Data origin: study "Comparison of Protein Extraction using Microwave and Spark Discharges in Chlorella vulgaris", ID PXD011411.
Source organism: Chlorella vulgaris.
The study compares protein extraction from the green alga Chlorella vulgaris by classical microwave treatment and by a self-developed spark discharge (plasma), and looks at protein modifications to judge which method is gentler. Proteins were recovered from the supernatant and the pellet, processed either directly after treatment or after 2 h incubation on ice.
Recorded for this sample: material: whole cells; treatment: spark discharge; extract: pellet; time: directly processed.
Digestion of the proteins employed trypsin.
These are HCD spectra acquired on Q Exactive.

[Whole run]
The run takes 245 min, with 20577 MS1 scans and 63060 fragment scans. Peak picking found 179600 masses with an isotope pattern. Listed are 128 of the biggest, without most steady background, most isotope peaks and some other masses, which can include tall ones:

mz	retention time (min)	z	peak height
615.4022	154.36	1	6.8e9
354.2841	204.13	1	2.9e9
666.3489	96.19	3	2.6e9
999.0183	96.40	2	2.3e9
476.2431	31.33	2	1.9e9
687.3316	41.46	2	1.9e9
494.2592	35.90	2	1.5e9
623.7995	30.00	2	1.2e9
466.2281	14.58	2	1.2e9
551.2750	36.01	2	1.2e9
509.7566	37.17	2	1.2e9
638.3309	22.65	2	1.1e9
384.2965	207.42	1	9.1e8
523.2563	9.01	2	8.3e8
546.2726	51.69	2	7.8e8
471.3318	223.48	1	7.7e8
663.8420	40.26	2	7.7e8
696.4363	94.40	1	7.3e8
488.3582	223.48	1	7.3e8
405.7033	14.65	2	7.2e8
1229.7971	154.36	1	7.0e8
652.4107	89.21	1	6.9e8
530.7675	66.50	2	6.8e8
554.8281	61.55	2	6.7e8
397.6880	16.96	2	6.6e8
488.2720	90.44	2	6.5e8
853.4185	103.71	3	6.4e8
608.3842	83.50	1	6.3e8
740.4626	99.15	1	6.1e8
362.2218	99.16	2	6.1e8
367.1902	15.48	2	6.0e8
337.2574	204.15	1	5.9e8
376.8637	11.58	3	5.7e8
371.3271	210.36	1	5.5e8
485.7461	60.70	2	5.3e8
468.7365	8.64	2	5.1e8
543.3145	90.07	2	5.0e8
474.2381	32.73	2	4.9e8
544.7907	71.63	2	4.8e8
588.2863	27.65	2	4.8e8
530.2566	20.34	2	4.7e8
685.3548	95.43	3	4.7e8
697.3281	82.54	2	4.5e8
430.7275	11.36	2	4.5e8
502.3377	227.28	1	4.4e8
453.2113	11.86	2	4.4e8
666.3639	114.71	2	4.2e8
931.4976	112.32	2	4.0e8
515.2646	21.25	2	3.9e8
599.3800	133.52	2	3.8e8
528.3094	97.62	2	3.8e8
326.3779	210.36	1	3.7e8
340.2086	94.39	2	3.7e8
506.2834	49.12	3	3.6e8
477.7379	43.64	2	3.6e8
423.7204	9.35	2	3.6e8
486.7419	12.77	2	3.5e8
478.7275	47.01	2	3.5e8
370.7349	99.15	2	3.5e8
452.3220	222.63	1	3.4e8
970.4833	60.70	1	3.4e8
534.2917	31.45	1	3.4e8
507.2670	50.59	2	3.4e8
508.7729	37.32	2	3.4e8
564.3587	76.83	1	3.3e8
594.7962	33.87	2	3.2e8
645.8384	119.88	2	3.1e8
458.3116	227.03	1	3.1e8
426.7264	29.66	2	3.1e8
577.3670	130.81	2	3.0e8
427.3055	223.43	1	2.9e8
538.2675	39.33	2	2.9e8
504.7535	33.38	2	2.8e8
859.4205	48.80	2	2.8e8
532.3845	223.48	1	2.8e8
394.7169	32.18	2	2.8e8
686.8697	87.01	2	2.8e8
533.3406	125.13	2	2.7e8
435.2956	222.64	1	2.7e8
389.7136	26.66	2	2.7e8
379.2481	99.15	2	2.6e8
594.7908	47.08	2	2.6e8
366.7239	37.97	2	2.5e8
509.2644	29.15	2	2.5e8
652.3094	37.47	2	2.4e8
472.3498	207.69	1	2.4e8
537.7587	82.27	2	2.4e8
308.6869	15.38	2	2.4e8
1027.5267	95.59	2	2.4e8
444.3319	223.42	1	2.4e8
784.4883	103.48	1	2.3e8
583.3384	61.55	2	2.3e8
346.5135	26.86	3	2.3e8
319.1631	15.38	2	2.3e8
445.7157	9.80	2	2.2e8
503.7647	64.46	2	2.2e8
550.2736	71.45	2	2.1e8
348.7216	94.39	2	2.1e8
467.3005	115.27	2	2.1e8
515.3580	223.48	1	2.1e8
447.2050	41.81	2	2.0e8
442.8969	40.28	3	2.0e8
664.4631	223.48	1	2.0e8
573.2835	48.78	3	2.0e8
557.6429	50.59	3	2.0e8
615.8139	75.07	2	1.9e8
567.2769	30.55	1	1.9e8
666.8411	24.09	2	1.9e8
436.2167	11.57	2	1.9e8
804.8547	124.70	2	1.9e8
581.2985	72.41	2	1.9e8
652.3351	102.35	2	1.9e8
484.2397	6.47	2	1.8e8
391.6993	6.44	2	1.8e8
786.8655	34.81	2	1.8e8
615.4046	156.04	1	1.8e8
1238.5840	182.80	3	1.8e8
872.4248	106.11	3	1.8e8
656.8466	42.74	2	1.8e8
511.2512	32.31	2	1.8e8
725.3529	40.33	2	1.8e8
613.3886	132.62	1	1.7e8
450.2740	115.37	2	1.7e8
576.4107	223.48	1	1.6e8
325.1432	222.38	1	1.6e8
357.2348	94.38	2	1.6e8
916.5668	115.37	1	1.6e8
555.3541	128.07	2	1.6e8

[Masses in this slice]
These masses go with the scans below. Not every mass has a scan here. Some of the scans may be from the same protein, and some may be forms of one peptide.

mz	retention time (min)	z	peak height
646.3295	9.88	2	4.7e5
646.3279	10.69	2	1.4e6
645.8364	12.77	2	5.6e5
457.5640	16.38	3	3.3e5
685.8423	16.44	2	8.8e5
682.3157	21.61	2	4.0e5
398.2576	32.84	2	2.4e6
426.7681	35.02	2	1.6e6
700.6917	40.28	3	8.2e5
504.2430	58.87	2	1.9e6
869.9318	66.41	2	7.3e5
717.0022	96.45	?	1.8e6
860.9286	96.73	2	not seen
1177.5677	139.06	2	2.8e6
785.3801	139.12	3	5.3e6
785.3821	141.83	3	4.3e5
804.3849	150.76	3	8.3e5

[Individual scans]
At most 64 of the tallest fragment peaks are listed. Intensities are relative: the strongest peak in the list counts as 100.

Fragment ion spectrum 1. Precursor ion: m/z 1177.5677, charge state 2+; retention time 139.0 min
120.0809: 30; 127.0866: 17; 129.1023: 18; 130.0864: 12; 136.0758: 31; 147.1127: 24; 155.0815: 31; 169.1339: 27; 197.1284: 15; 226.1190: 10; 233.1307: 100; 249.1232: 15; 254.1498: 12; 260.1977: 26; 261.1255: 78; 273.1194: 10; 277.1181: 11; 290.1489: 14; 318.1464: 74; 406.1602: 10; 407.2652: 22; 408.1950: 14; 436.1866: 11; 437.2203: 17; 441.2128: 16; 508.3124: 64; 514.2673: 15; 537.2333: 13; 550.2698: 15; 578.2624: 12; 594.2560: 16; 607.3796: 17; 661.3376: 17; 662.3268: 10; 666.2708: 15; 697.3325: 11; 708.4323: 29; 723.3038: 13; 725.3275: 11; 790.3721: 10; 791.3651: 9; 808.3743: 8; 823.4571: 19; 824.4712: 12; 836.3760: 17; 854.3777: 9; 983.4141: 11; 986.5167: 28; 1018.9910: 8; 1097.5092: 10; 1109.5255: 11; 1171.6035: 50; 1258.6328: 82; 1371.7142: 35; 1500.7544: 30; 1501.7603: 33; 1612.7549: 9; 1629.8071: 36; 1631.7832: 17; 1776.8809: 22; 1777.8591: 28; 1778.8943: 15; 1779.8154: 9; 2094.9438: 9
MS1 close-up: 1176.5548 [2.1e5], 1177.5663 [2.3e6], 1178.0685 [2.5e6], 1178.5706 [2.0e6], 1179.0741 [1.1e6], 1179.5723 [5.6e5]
Ions assigned: 120.0809 Imm-F, 127.0866 int GP-CO, 129.1023 y1-H2O, 130.0864 y1-NH3, 136.0758 Imm-Y, 147.1127 y1, 155.0815 int GP, 197.1284 b2-CH4SO, 233.1307 a2, 249.1232 int TF, 254.1498 b3-CH4SO, 260.1977 y2, 261.1255 b2, 273.1194 int SGQ, 277.1181 int FE, 290.1489 a3, 318.1464 b3, 406.1602 int FEE, 407.2652 y3, 508.3124 y4, 514.2673 b5-CH4SO, 537.2333 int PYFE, 550.2698 a5, 578.2624 b5, 607.3796 y5, 661.3376 b6-CH4SO, 697.3325 a6, 708.4323 y6, 725.3275 b6, 790.3721 b7-CH4SO, 823.4571 y7, 836.3760 b7-H2O, 854.3777 b7, 983.4141 b8, 986.5167 y8, 1018.9910 y17²⁺, 1171.6035 y10, 1258.6328 y11, 1371.7142 y12, 1500.7544 y13, 1501.7603 y13 iso1, 1612.7549 y14-NH3, 1629.8071 y14, 1776.8809 y15, 2094.9438 b18
Candidate: M(ox)IGPYFEELSGQYDTVTFLK
Match probability: 0.99
Source protein: Thioredoxin (D9Q98_007762, A0A9D4THJ6)

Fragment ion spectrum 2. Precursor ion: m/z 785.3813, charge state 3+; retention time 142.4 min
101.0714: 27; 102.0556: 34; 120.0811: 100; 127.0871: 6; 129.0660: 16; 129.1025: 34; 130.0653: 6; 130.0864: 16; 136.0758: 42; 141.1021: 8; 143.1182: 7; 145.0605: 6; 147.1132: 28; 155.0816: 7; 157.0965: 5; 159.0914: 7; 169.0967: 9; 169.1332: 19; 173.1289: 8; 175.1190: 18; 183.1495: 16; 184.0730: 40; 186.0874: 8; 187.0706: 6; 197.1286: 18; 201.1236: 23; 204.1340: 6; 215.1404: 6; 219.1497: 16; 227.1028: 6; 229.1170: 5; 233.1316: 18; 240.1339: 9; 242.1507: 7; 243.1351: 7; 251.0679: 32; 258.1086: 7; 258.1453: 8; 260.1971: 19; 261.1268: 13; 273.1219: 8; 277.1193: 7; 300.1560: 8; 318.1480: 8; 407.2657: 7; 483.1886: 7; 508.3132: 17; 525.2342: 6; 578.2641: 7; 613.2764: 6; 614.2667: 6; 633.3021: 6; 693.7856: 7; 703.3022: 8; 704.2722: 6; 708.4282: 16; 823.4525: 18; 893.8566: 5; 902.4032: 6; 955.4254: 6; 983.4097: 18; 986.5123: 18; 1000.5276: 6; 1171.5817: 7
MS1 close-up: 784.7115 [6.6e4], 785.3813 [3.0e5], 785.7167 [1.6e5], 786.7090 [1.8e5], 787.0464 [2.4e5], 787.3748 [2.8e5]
Same neutral mass as scan 1, at another charge, but 3 min later. Recurring here: that scan's b8, y1, y2, y3, y4, y6, y7 and y8.
Ions assigned: 101.0714 Imm-Q, 102.0556 Imm-E, 120.0811 Imm-F, 127.0871 int GP-CO, 129.1025 y1-H2O, 130.0864 y1-NH3, 136.0758 Imm-Y, 145.0605 int SG, 147.1132 y1, 155.0816 int GP, 173.1289 int LS-CO, 186.0874 int GQ, 197.1286 b2-CH4SO, 201.1236 int LS, 204.1340 y3²⁺, 215.1404 int EL-CO, 233.1316 a2, 240.1339 int LSG-H2O, 243.1351 int EL, 258.1453 int LSG, 260.1971 y2, 261.1268 b2, 277.1193 int FE, 318.1480 b3, 407.2657 y3, 508.3132 y4, 578.2641 b5, 708.4282 y6, 823.4525 y7, 955.4254 a8, 983.4097 b8, 986.5123 y8
Candidate: M(ox)IGPYFEELSGQYDTVTFLK
Match probability: 0.99
Source protein: Thioredoxin (D9Q98_007762, A0A9D4THJ6)

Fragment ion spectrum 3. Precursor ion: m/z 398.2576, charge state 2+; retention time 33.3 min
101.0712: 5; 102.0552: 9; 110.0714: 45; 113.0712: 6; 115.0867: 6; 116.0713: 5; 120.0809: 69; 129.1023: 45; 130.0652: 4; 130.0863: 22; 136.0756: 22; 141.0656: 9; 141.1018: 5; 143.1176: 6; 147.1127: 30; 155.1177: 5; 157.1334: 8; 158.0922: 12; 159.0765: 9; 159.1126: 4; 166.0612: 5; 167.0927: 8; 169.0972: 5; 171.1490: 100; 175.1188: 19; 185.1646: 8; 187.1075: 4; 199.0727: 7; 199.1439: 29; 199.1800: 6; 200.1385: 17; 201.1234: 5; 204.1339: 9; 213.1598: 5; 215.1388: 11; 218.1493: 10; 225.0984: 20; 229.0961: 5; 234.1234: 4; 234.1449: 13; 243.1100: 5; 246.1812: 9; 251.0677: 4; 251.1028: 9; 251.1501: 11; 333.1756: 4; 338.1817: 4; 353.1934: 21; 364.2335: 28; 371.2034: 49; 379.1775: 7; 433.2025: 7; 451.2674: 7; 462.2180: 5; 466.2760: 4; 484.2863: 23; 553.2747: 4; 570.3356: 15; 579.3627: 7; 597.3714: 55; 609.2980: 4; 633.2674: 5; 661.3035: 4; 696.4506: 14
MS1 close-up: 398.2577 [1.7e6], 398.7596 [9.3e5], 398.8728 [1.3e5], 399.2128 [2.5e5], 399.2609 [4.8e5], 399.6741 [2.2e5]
Ions assigned: 110.0714 Imm-H, 129.1023 y1-H2O, 130.0863 y1-NH3, 147.1127 y1, 171.1490 a2, 185.1646 int VI-CO, 199.1439 b2, 213.1598 int VI, 225.0984 int HS, 234.1449 y2, 251.1501 int IH, 338.1817 int IHS, 353.1934 y3-H2O, 364.2335 int IIH, 371.2034 y3, 451.2674 int IIHS, 466.2760 y4-H2O, 484.2863 y4, 579.3627 y5-H2O, 597.3714 y5
Candidate: VVIIHSK
Match probability: 0.99
Source protein: Thioredoxin (D9Q98_007762, A0A9D4THJ6)

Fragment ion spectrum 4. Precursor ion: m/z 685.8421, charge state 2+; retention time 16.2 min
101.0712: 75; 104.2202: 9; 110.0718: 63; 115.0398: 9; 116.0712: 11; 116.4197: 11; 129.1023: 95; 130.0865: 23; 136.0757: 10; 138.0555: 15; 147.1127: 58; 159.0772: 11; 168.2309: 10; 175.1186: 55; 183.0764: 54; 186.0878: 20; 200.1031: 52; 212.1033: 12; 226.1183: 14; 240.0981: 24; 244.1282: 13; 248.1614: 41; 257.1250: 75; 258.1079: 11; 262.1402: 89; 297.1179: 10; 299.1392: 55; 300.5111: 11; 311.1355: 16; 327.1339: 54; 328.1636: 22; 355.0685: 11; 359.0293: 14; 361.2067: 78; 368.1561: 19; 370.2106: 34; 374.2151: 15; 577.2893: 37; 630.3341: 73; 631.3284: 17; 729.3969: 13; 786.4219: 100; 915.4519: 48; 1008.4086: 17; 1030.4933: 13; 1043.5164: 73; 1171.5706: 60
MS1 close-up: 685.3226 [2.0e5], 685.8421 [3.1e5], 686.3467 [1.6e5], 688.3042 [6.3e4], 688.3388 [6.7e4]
Ions assigned: 101.0712 Imm-Q, 175.1186 y1, 183.0764 b2-NH3, 200.1031 b2, 240.0981 int GAE-H2O, 257.1250 int QGA, 258.1079 int GAE, 311.1355 b3-NH3, 328.1636 b3, 368.1561 b4-NH3, 374.2151 y3, 577.2893 y12-H2O²⁺, 630.3341 y6, 729.3969 y7, 786.4219 y8, 915.4519 y9, 1043.5164 y11, 1171.5706 y12
Candidate: AQQGAEGVGQAAQR
Match probability: 0.99
Source protein: Uncharacterized protein (D9Q98_004679, A0A9D4TQD7)

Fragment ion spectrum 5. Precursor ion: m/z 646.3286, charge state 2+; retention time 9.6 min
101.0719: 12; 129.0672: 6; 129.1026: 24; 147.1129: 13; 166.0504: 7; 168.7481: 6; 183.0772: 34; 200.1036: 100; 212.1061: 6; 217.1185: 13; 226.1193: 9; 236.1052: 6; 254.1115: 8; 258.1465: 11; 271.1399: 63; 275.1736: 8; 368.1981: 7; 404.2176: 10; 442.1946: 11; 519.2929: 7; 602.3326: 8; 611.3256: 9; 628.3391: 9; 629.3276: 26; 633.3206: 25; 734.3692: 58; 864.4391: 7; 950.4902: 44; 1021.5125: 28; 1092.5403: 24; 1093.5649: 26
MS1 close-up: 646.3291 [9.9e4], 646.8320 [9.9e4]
Ions assigned: 101.0719 a1, 129.1026 y1-H2O, 147.1129 y1, 183.0772 b2-NH3, 200.1036 b2, 254.1115 b3-NH3, 271.1399 b3, 950.4902 y10, 1021.5125 y11, 1092.5403 y12
Candidate: QAAATAASTAQ(deam)TAK
Match probability: 0.70
Source protein: Uncharacterized protein (D9Q98_004679, A0A9D4TQD7), if the peptide is right

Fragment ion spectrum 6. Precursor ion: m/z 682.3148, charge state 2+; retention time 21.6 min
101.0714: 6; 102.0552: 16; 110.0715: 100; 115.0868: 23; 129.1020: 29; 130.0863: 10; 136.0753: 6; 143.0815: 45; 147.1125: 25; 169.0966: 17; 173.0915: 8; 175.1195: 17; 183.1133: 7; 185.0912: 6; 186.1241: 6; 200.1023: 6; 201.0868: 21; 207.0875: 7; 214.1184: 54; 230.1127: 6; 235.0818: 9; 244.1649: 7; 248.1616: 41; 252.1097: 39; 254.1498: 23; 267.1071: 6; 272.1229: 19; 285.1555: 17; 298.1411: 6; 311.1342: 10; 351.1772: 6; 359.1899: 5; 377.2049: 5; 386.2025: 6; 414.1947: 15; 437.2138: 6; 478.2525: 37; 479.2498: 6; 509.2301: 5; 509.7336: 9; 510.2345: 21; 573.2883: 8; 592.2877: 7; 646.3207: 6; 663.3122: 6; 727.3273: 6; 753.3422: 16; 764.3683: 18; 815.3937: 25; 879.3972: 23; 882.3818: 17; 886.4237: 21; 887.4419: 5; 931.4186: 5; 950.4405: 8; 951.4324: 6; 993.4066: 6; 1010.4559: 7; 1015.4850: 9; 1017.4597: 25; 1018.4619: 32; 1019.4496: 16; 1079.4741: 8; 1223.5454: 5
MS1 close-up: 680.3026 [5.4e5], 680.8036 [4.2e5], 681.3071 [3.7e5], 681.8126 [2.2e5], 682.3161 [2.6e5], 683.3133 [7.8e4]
Ions assigned: 101.0714 Imm-Q, 102.0552 Imm-E, 115.0868 a2, 143.0815 b2, 175.1195 y1, 186.1241 a3, 214.1184 b3, 272.1229 int AAE, 285.1555 b4, 386.2025 a5, 414.1947 b5, 592.2877 y5, 663.3122 y6, 764.3683 y7, 879.3972 y8, 950.4405 y9, 1015.4850 y10-CH4SO, 1079.4741 y10
Candidate: AAAAEADTAAQM(ox)AR
Match probability: 0.98
Source protein: Uncharacterized protein (D9Q98_004679, A0A9D4TQD7)

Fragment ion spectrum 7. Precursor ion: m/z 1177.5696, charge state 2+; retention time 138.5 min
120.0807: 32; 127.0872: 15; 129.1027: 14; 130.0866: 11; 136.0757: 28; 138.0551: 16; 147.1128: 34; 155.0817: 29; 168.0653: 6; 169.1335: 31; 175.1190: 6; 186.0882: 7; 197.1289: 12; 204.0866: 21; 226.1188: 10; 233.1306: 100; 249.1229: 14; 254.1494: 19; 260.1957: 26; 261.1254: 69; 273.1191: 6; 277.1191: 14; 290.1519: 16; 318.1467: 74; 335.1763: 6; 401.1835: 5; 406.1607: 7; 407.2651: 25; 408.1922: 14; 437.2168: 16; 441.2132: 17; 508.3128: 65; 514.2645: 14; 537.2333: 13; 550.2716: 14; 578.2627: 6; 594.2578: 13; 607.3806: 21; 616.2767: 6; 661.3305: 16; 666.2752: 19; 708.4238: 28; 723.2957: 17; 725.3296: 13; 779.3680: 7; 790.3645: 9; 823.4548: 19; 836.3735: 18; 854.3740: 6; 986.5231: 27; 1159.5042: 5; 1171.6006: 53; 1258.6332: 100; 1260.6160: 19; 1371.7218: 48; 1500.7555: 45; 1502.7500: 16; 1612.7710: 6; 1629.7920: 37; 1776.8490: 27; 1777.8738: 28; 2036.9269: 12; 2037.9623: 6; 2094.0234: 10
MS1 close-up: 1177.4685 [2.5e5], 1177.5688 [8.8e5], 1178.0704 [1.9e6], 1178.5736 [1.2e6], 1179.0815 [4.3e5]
The same neutral mass as scan 2, in a different charge state, but 4 min earlier. Recurring here: that scan's b5, y1, y2, y3, y4, y6, y7 and y8.
Ions assigned: 120.0807 Imm-F, 127.0872 int GP-CO, 129.1027 y1-H2O, 130.0866 y1-NH3, 136.0757 Imm-Y, 147.1128 y1, 155.0817 int GP, 186.0882 int GQ, 197.1289 b2-CH4SO, 233.1306 a2, 249.1229 int TF, 254.1494 b3-CH4SO, 260.1957 y2, 261.1254 b2, 273.1191 int SGQ, 277.1191 int FE, 290.1519 a3, 318.1467 b3, 406.1607 int FEE, 407.2651 y3, 408.1922 int PYF, 508.3128 y4, 514.2645 b5-CH4SO, 537.2333 int PYFE, 550.2716 a5, 578.2627 b5, 607.3806 y5, 661.3305 b6-CH4SO, 666.2752 int PYFEE, 708.4238 y6, 725.3296 b6, 823.4548 y7, 836.3735 b7-H2O, 854.3740 b7, 986.5231 y8, 1171.6006 y10, 1258.6332 y11, 1371.7218 y12, 1500.7555 y13, 1612.7710 y14-NH3, 1629.7920 y14, 1776.8490 y15, 2094.0234 y18
Candidate: M(ox)IGPYFEELSGQYDTVTFLK
Match probability: 0.99
Source protein: Thioredoxin (D9Q98_007762, A0A9D4THJ6)

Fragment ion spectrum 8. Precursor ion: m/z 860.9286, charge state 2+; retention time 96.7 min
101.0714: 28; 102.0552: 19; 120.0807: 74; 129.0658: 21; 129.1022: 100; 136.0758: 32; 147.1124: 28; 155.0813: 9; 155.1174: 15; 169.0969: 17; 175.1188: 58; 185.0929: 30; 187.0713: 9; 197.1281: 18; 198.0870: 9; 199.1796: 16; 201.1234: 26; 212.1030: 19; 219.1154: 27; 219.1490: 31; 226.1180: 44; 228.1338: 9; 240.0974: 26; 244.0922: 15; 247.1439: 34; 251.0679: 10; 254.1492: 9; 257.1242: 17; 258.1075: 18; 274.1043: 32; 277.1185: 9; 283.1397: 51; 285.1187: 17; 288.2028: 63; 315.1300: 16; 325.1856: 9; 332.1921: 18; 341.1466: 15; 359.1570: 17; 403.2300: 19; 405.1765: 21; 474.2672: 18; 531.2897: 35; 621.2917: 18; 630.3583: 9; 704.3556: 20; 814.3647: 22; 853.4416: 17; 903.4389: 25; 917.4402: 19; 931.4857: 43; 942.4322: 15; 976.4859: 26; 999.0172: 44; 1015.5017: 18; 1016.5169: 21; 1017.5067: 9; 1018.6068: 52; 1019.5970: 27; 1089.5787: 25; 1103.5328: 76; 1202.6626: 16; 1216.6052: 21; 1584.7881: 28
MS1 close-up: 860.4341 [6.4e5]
Ions assigned: 101.0714 Imm-Q, 102.0552 Imm-E, 120.0807 Imm-F, 175.1188 y1, 219.1490 a2, 228.1338 int GAV, 244.0922 int DGA, 247.1439 b2, 288.2028 y2, 403.2300 y3, 405.1765 int FEQ, 474.2672 y4, 704.3556 y6, 917.4402 b9, 931.4857 y9, 1103.5328 y11
Candidate: VFEQLGDGAVTEADLR picked at isotope +1
Match probability: 0.98
Source protein: Uncharacterized protein (D9Q98_004679, A0A9D4TQD7)

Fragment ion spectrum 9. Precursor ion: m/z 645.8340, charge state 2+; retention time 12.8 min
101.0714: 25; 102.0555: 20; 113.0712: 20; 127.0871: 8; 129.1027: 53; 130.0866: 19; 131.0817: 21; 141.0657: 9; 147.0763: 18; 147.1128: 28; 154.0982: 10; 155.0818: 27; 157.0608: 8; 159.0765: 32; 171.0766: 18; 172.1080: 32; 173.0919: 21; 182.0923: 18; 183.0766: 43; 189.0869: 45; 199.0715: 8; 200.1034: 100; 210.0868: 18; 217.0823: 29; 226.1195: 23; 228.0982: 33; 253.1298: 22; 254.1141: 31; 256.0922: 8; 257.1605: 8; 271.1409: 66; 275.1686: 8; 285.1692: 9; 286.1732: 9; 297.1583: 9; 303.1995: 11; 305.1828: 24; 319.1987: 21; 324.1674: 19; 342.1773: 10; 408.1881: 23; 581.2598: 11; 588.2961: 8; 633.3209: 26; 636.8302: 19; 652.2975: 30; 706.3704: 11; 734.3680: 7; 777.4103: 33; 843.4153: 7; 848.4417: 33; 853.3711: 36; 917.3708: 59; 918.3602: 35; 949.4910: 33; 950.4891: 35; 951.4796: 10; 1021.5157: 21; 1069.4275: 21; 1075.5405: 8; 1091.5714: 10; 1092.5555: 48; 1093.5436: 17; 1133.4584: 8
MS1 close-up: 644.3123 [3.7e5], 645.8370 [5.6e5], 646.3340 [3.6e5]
Ions assigned: 101.0714 a1, 129.1027 y1-H2O, 130.0866 y1-NH3, 147.1128 y1, 172.1080 a2, 182.0923 b2-H2O, 183.0766 b2-NH3, 200.1034 b2, 253.1298 b3-H2O, 254.1141 b3-NH3, 271.1409 b3, 319.1987 y3, 324.1674 b4-H2O, 342.1773 b4, 636.8302 precursor-H2O²⁺, 706.3704 y7, 777.4103 y8, 848.4417 y9, 949.4910 y10, 950.4891 y10 iso1, 1091.5714 y12
Candidate: QAAATAASTAQTAK
Match probability: 0.99
Source protein: Uncharacterized protein (D9Q98_004679, A0A9D4TQD7)

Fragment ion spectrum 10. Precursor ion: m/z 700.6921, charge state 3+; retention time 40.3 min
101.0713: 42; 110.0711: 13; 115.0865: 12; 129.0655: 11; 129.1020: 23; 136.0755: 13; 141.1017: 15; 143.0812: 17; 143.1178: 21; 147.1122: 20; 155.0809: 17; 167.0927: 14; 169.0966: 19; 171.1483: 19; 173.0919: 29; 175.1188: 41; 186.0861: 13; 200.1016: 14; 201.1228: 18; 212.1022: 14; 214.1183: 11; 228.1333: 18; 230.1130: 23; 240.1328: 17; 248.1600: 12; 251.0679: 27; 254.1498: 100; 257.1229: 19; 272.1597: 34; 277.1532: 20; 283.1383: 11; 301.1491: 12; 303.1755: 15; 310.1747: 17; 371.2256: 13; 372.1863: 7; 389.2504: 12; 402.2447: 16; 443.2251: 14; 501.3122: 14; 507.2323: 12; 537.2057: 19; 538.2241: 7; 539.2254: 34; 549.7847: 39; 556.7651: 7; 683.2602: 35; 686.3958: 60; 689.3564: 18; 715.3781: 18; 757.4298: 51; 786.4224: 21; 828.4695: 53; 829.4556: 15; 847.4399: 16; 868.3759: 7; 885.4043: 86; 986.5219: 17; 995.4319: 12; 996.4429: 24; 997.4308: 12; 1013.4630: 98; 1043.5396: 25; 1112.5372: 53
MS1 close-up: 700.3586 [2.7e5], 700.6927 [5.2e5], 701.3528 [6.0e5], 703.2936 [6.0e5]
Ions assigned: 101.0713 Imm-Q, 115.0865 a2, 143.0812 b2, 175.1188 y1, 200.1016 int AAG, 212.1022 int SAA-H2O, 214.1183 int AAA, 230.1130 int SAA, 257.1229 int QGA, 283.1383 int ATQ-H2O, 301.1491 int ATQ, 303.1755 y2, 372.1863 b4, 402.2447 y3, 443.2251 b5, 501.3122 y4, 686.3958 y6, 757.4298 y7, 828.4695 y8, 986.5219 y10
Candidate: AATQATQGAQQGSAAAGQVVQR picked at isotope +1
Match probability: 0.98
Source protein: Uncharacterized protein (D9Q98_004679, A0A9D4TQD7)

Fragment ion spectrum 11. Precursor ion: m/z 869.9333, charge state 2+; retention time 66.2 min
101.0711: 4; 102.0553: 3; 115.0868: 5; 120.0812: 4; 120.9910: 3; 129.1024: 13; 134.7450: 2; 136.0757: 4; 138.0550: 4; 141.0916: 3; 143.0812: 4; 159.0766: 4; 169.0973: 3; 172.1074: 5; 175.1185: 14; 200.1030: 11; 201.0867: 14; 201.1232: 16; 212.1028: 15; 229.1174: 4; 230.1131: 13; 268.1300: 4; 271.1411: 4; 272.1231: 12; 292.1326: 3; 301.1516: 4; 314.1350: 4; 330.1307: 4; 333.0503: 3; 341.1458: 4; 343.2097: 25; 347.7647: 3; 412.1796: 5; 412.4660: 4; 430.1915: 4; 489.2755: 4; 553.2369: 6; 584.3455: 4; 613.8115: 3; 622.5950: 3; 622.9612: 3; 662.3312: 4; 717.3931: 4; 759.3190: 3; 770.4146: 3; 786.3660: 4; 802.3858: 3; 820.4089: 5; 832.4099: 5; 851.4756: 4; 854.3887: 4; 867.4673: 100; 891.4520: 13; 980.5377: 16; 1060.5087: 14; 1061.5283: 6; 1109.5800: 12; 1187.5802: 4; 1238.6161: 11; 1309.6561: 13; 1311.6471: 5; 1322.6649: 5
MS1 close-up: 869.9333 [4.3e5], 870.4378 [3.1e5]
Ions assigned: 102.0553 Imm-E, 115.0868 int AA-CO, 143.0812 int AA, 159.0766 b2, 169.0973 int PA, 175.1185 y1, 201.0867 int AE, 212.1028 b3-H2O, 230.1131 b3, 272.1231 int AAE, 301.1516 b4, 330.1307 int EAE, 343.2097 y3, 412.1796 b5-H2O, 430.1915 b5, 584.3455 y6, 759.3190 b8, 770.4146 y8, 854.3887 b9-H2O, 867.4673 y9, 980.5377 y10, 1109.5800 y11, 1238.6161 y12, 1309.6561 y13
Candidate: ASAAEAEELPGEAAVPAR
Match probability: 0.99
Source protein: Uncharacterized protein (D9Q98_004679, A0A9D4TQD7)

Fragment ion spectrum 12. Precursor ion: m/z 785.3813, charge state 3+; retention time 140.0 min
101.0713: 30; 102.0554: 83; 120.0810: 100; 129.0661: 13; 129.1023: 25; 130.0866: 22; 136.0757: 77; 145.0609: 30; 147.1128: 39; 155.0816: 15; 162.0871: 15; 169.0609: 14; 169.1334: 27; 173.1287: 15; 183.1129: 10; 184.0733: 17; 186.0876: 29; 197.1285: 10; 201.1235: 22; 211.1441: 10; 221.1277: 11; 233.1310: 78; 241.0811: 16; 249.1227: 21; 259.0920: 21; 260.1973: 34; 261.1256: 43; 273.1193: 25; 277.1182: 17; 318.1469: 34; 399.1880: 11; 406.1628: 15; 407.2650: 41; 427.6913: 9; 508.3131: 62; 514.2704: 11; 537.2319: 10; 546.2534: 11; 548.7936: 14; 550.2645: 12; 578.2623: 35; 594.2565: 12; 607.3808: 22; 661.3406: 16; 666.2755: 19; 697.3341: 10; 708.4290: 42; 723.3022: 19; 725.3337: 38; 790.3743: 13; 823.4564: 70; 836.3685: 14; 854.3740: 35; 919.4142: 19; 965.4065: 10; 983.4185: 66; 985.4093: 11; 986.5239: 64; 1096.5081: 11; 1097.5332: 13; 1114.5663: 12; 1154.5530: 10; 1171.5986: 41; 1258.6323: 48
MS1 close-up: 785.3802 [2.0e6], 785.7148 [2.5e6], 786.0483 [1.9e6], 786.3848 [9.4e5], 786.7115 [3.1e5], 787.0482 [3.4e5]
Same precursor as scan 2, but 2 min earlier. Shared peaks include scan 2's b8, y1, y2, y3, y4, y6, y7 and y8.
Ions assigned: 101.0713 Imm-Q, 102.0554 Imm-E, 120.0810 Imm-F, 129.1023 y1-H2O, 130.0866 y1-NH3, 136.0757 Imm-Y, 145.0609 int SG, 147.1128 y1, 155.0816 int GP, 173.1287 int LS-CO, 183.1129 int LS-H2O, 186.0876 int GQ, 197.1285 b2-CH4SO, 201.1235 int LS, 221.1277 int TF-CO, 233.1310 a2, 241.0811 int EE-H2O, 249.1227 int TF, 259.0920 int EE, 260.1973 y2, 261.1256 b2, 273.1193 int SGQ, 277.1182 int FE, 318.1469 b3, 406.1628 int FEE, 407.2650 y3, 508.3131 y4, 537.2319 int PYFE, 578.2623 b5, 607.3808 y5, 666.2755 int PYFEE, 697.3341 a6, 708.4290 y6, 725.3337 b6, 790.3743 b7-CH4SO, 823.4564 y7, 836.3685 b7-H2O, 854.3740 b7, 919.4142 b8-CH4SO, 965.4065 b8-H2O, 983.4185 b8, 986.5239 y8, 1096.5081 b9, 1171.5986 y10, 1258.6323 y11
Candidate: M(ox)IGPYFEELSGQYDTVTFLK
Match probability: 0.99
Source protein: Thioredoxin (D9Q98_007762, A0A9D4THJ6)

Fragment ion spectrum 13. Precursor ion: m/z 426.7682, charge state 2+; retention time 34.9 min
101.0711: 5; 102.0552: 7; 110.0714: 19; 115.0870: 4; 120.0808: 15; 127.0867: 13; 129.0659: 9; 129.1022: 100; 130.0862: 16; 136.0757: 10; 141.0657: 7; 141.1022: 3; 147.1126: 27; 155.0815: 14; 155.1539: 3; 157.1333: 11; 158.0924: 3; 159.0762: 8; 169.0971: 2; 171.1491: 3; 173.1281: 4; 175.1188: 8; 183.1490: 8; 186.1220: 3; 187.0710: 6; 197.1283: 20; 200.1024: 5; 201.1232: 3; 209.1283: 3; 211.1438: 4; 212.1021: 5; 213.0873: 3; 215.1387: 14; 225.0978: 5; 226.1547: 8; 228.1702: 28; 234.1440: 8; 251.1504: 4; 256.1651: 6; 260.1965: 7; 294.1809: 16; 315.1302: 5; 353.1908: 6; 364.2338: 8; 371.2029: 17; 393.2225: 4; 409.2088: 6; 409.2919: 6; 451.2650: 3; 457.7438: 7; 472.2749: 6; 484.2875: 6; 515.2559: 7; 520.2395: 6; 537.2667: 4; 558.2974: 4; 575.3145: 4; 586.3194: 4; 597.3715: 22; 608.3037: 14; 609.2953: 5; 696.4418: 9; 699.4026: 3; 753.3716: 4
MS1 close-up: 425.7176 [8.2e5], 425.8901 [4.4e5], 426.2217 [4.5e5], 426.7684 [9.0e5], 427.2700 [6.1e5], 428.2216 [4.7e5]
Against scan 3, the neutral mass is about 57.02 Da heavier. Recurring here: that scan's y1, y2, y3, y4 and y5. Moved by the same mass: that scan's b2 to 256.1651.
Ions assigned: 110.0714 Imm-H, 129.1022 a1, 130.0862 y1-NH3, 147.1126 y1, 225.0978 int HS, 228.1702 a2, 234.1440 y2, 251.1504 int IH, 256.1651 b2, 353.1908 y3-H2O, 364.2338 int IIH, 371.2029 y3, 451.2650 int IIHS, 484.2875 y4, 597.3715 y5, 696.4418 y6
Candidate: (cam)-VVIIHSK
Match probability: 0.90
Source protein: Thioredoxin (D9Q98_007762, A0A9D4THJ6)

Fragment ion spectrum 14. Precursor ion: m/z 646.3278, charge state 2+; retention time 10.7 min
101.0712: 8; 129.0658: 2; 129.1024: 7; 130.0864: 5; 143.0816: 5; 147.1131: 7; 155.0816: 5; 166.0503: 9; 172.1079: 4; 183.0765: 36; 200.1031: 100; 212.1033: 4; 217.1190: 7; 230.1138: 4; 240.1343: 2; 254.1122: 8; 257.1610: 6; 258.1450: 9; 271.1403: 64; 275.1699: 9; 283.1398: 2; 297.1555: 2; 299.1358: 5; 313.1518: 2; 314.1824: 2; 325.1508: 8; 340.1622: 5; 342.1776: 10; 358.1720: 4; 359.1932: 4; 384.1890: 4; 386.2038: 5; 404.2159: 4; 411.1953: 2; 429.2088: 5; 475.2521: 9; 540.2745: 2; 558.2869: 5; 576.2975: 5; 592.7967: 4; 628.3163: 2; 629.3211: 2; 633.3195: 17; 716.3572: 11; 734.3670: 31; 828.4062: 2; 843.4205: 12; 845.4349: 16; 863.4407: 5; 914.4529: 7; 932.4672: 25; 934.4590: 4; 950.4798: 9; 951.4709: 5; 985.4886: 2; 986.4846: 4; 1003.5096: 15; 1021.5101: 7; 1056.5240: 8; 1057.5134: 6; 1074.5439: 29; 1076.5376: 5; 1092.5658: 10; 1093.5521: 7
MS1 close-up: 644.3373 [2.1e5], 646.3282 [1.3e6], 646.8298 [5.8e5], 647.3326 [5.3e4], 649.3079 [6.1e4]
Relative to scan 9, the neutral mass is about 0.99 Da heavier. Recurring here: scan 9's b2, b3, b4 and y1. Shifted by that mass: scan 9's y10 to 950.4798.
Ions assigned: 101.0712 a1, 129.1024 y1-H2O, 130.0864 y1-NH3, 143.0816 int AA, 147.1131 y1, 172.1079 a2, 183.0765 b2-NH3, 200.1031 b2, 212.1033 int AAS-H2O, 230.1138 int AAS, 254.1122 b3-NH3, 271.1403 b3, 314.1824 a4, 325.1508 b4-NH3, 342.1776 b4, 932.4672 y10-H2O, 950.4798 y10, 1003.5096 y11-H2O, 1021.5101 y11, 1074.5439 y12-H2O
Candidate: QAAATAASTAQ(deam)TAK
Match probability: 0.50
Source protein: Uncharacterized protein (D9Q98_004679, A0A9D4TQD7), if the peptide is right

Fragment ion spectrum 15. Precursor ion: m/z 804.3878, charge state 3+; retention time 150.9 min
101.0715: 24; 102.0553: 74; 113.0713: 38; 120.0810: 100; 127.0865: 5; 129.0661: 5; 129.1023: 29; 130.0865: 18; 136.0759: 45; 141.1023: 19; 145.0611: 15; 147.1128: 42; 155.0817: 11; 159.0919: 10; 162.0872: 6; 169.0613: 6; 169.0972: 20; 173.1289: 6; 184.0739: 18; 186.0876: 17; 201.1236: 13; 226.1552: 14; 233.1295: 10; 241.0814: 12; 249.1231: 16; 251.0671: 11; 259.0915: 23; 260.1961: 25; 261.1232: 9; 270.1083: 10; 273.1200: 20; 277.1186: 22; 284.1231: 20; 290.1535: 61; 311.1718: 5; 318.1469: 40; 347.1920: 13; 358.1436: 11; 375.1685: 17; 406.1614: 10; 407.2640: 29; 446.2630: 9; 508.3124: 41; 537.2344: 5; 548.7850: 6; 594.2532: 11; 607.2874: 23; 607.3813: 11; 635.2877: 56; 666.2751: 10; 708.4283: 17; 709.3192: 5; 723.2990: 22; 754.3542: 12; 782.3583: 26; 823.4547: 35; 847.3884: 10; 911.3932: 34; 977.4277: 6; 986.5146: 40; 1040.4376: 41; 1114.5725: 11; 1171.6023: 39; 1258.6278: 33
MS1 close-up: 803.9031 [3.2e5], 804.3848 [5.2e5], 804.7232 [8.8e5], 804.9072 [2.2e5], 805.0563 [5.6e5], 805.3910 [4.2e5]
Compared with scan 7, the neutral mass is about 57.02 Da heavier. Shared peaks include that scan's y3, y4, y5, y6, y7, y8, y10 and y11. Shifted by that mass: scan 7's b2 to 318.1469, b3 to 375.1685, b5 to 635.2877, b6 to 782.3583, b7 to 911.3932.
Ions assigned: 101.0715 Imm-Q, 102.0553 Imm-E, 120.0810 Imm-F, 127.0865 int GP-CO, 129.1023 y1-H2O, 130.0865 y1-NH3, 136.0759 Imm-Y, 145.0611 int SG, 147.1128 y1, 155.0817 int GP, 173.1289 int LS-CO, 186.0876 int GQ, 201.1236 int LS, 233.1295 int PY-CO, 241.0814 int EE-H2O, 249.1231 int TF, 259.0915 int EE, 260.1961 y2, 261.1232 int PY, 273.1200 int SGQ, 277.1186 int FE, 290.1535 a2, 311.1718 b3-CH4SO, 318.1469 b2, 375.1685 b3, 406.1614 int FEE, 407.2640 y3, 508.3124 y4, 537.2344 int PYFE, 548.7850 y9-H2O²⁺, 607.2874 a5, 607.3813 y5, 635.2877 b5, 666.2751 int PYFEE, 708.4283 y6, 754.3542 a6, 782.3583 b6, 823.4547 y7, 911.3932 b7, 986.5146 y8, 1040.4376 b8, 1114.5725 y9, 1171.6023 y10, 1258.6278 y11
Candidate: (cam)-M(ox)IGPYFEELSGQYDTVTFLK
Match probability: 0.70
Source protein: Thioredoxin (D9Q98_007762, A0A9D4THJ6), if the peptide is right

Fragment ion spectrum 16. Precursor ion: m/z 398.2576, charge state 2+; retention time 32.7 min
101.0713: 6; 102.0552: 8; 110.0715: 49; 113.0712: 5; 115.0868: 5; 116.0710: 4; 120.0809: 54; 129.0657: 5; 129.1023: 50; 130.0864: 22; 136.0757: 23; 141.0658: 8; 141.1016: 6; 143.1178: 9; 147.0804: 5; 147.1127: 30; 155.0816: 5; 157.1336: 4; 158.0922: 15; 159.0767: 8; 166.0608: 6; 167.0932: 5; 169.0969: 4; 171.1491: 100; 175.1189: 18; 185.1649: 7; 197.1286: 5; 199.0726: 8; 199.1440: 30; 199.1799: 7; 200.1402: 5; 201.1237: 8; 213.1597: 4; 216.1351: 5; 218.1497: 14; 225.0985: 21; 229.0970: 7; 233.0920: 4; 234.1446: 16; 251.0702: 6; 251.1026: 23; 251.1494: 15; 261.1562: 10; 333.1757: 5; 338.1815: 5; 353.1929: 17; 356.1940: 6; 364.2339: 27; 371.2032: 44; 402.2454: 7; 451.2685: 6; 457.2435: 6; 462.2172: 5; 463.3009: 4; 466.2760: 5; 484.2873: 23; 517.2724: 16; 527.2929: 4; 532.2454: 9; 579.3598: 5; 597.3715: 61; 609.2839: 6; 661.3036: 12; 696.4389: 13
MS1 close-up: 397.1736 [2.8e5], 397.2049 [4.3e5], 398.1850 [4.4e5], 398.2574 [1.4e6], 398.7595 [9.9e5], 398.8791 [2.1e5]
Same precursor as scan 3. The peaks in common include that scan's b2, y1, y2, y3, y4 and y5.
Ions assigned: 110.0715 Imm-H, 129.1023 y1-H2O, 130.0864 y1-NH3, 147.1127 y1, 171.1491 a2, 185.1649 int VI-CO, 199.1440 b2, 213.1597 int VI, 216.1351 y2-H2O, 225.0985 int HS, 234.1446 y2, 251.1494 int IH, 338.1815 int IHS, 353.1929 y3-H2O, 364.2339 int IIH, 371.2032 y3, 451.2685 int IIHS, 463.3009 int VIIH, 466.2760 y4-H2O, 484.2873 y4, 579.3598 y5-H2O, 597.3715 y5, 696.4389 y6
Candidate: VVIIHSK
Match probability: 0.99
Source protein: Thioredoxin (D9Q98_007762, A0A9D4THJ6)

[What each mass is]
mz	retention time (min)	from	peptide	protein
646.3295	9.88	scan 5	QAAATAASTAQ(deam)TAK (uncertain)	Uncharacterized protein (A0A9D4TQD7), if the peptide is right
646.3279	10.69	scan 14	QAAATAASTAQ(deam)TAK (uncertain)	Uncharacterized protein (A0A9D4TQD7), if the peptide is right
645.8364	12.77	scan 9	QAAATAASTAQTAK	Uncharacterized protein (A0A9D4TQD7)
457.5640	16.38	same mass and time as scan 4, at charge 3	AQQGAEGVGQAAQR	Uncharacterized protein (A0A9D4TQD7)
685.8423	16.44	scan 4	AQQGAEGVGQAAQR	Uncharacterized protein (A0A9D4TQD7)
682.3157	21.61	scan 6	AAAAEADTAAQM(ox)AR	Uncharacterized protein (A0A9D4TQD7)
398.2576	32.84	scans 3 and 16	VVIIHSK	Thioredoxin (A0A9D4THJ6)
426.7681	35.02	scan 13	(cam)-VVIIHSK	Thioredoxin (A0A9D4THJ6)
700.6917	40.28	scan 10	AATQATQGAQQGSAAAGQVVQR picked at isotope +1	Uncharacterized protein (A0A9D4TQD7)
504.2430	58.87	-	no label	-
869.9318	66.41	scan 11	ASAAEAEELPGEAAVPAR	Uncharacterized protein (A0A9D4TQD7)
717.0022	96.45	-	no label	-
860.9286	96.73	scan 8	VFEQLGDGAVTEADLR picked at isotope +1	Uncharacterized protein (A0A9D4TQD7)
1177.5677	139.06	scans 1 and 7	M(ox)IGPYFEELSGQYDTVTFLK	Thioredoxin (A0A9D4THJ6)
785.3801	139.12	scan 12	M(ox)IGPYFEELSGQYDTVTFLK	Thioredoxin (A0A9D4THJ6)
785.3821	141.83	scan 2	M(ox)IGPYFEELSGQYDTVTFLK	Thioredoxin (A0A9D4THJ6)
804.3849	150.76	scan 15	(cam)-M(ox)IGPYFEELSGQYDTVTFLK (uncertain)	Thioredoxin (A0A9D4THJ6), if the peptide is right

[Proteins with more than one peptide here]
- Scans 1, 2, 3, 7, 12, 13 and 16: 2 peptides of Thioredoxin (D9Q98_007762, A0A9D4THJ6). These scans cover residues 5-11 and 39-58 of its 115 residues. Scan 15 may belong here too.
- Scans 4, 6, 8, 9, 10 and 11: 6 peptides of Uncharacterized protein (D9Q98_004679, A0A9D4TQD7). These scans cover residues 119-148, 151-164, 184-201 and 217-252 of its 277 residues. Scans 5 and 14 may belong here too.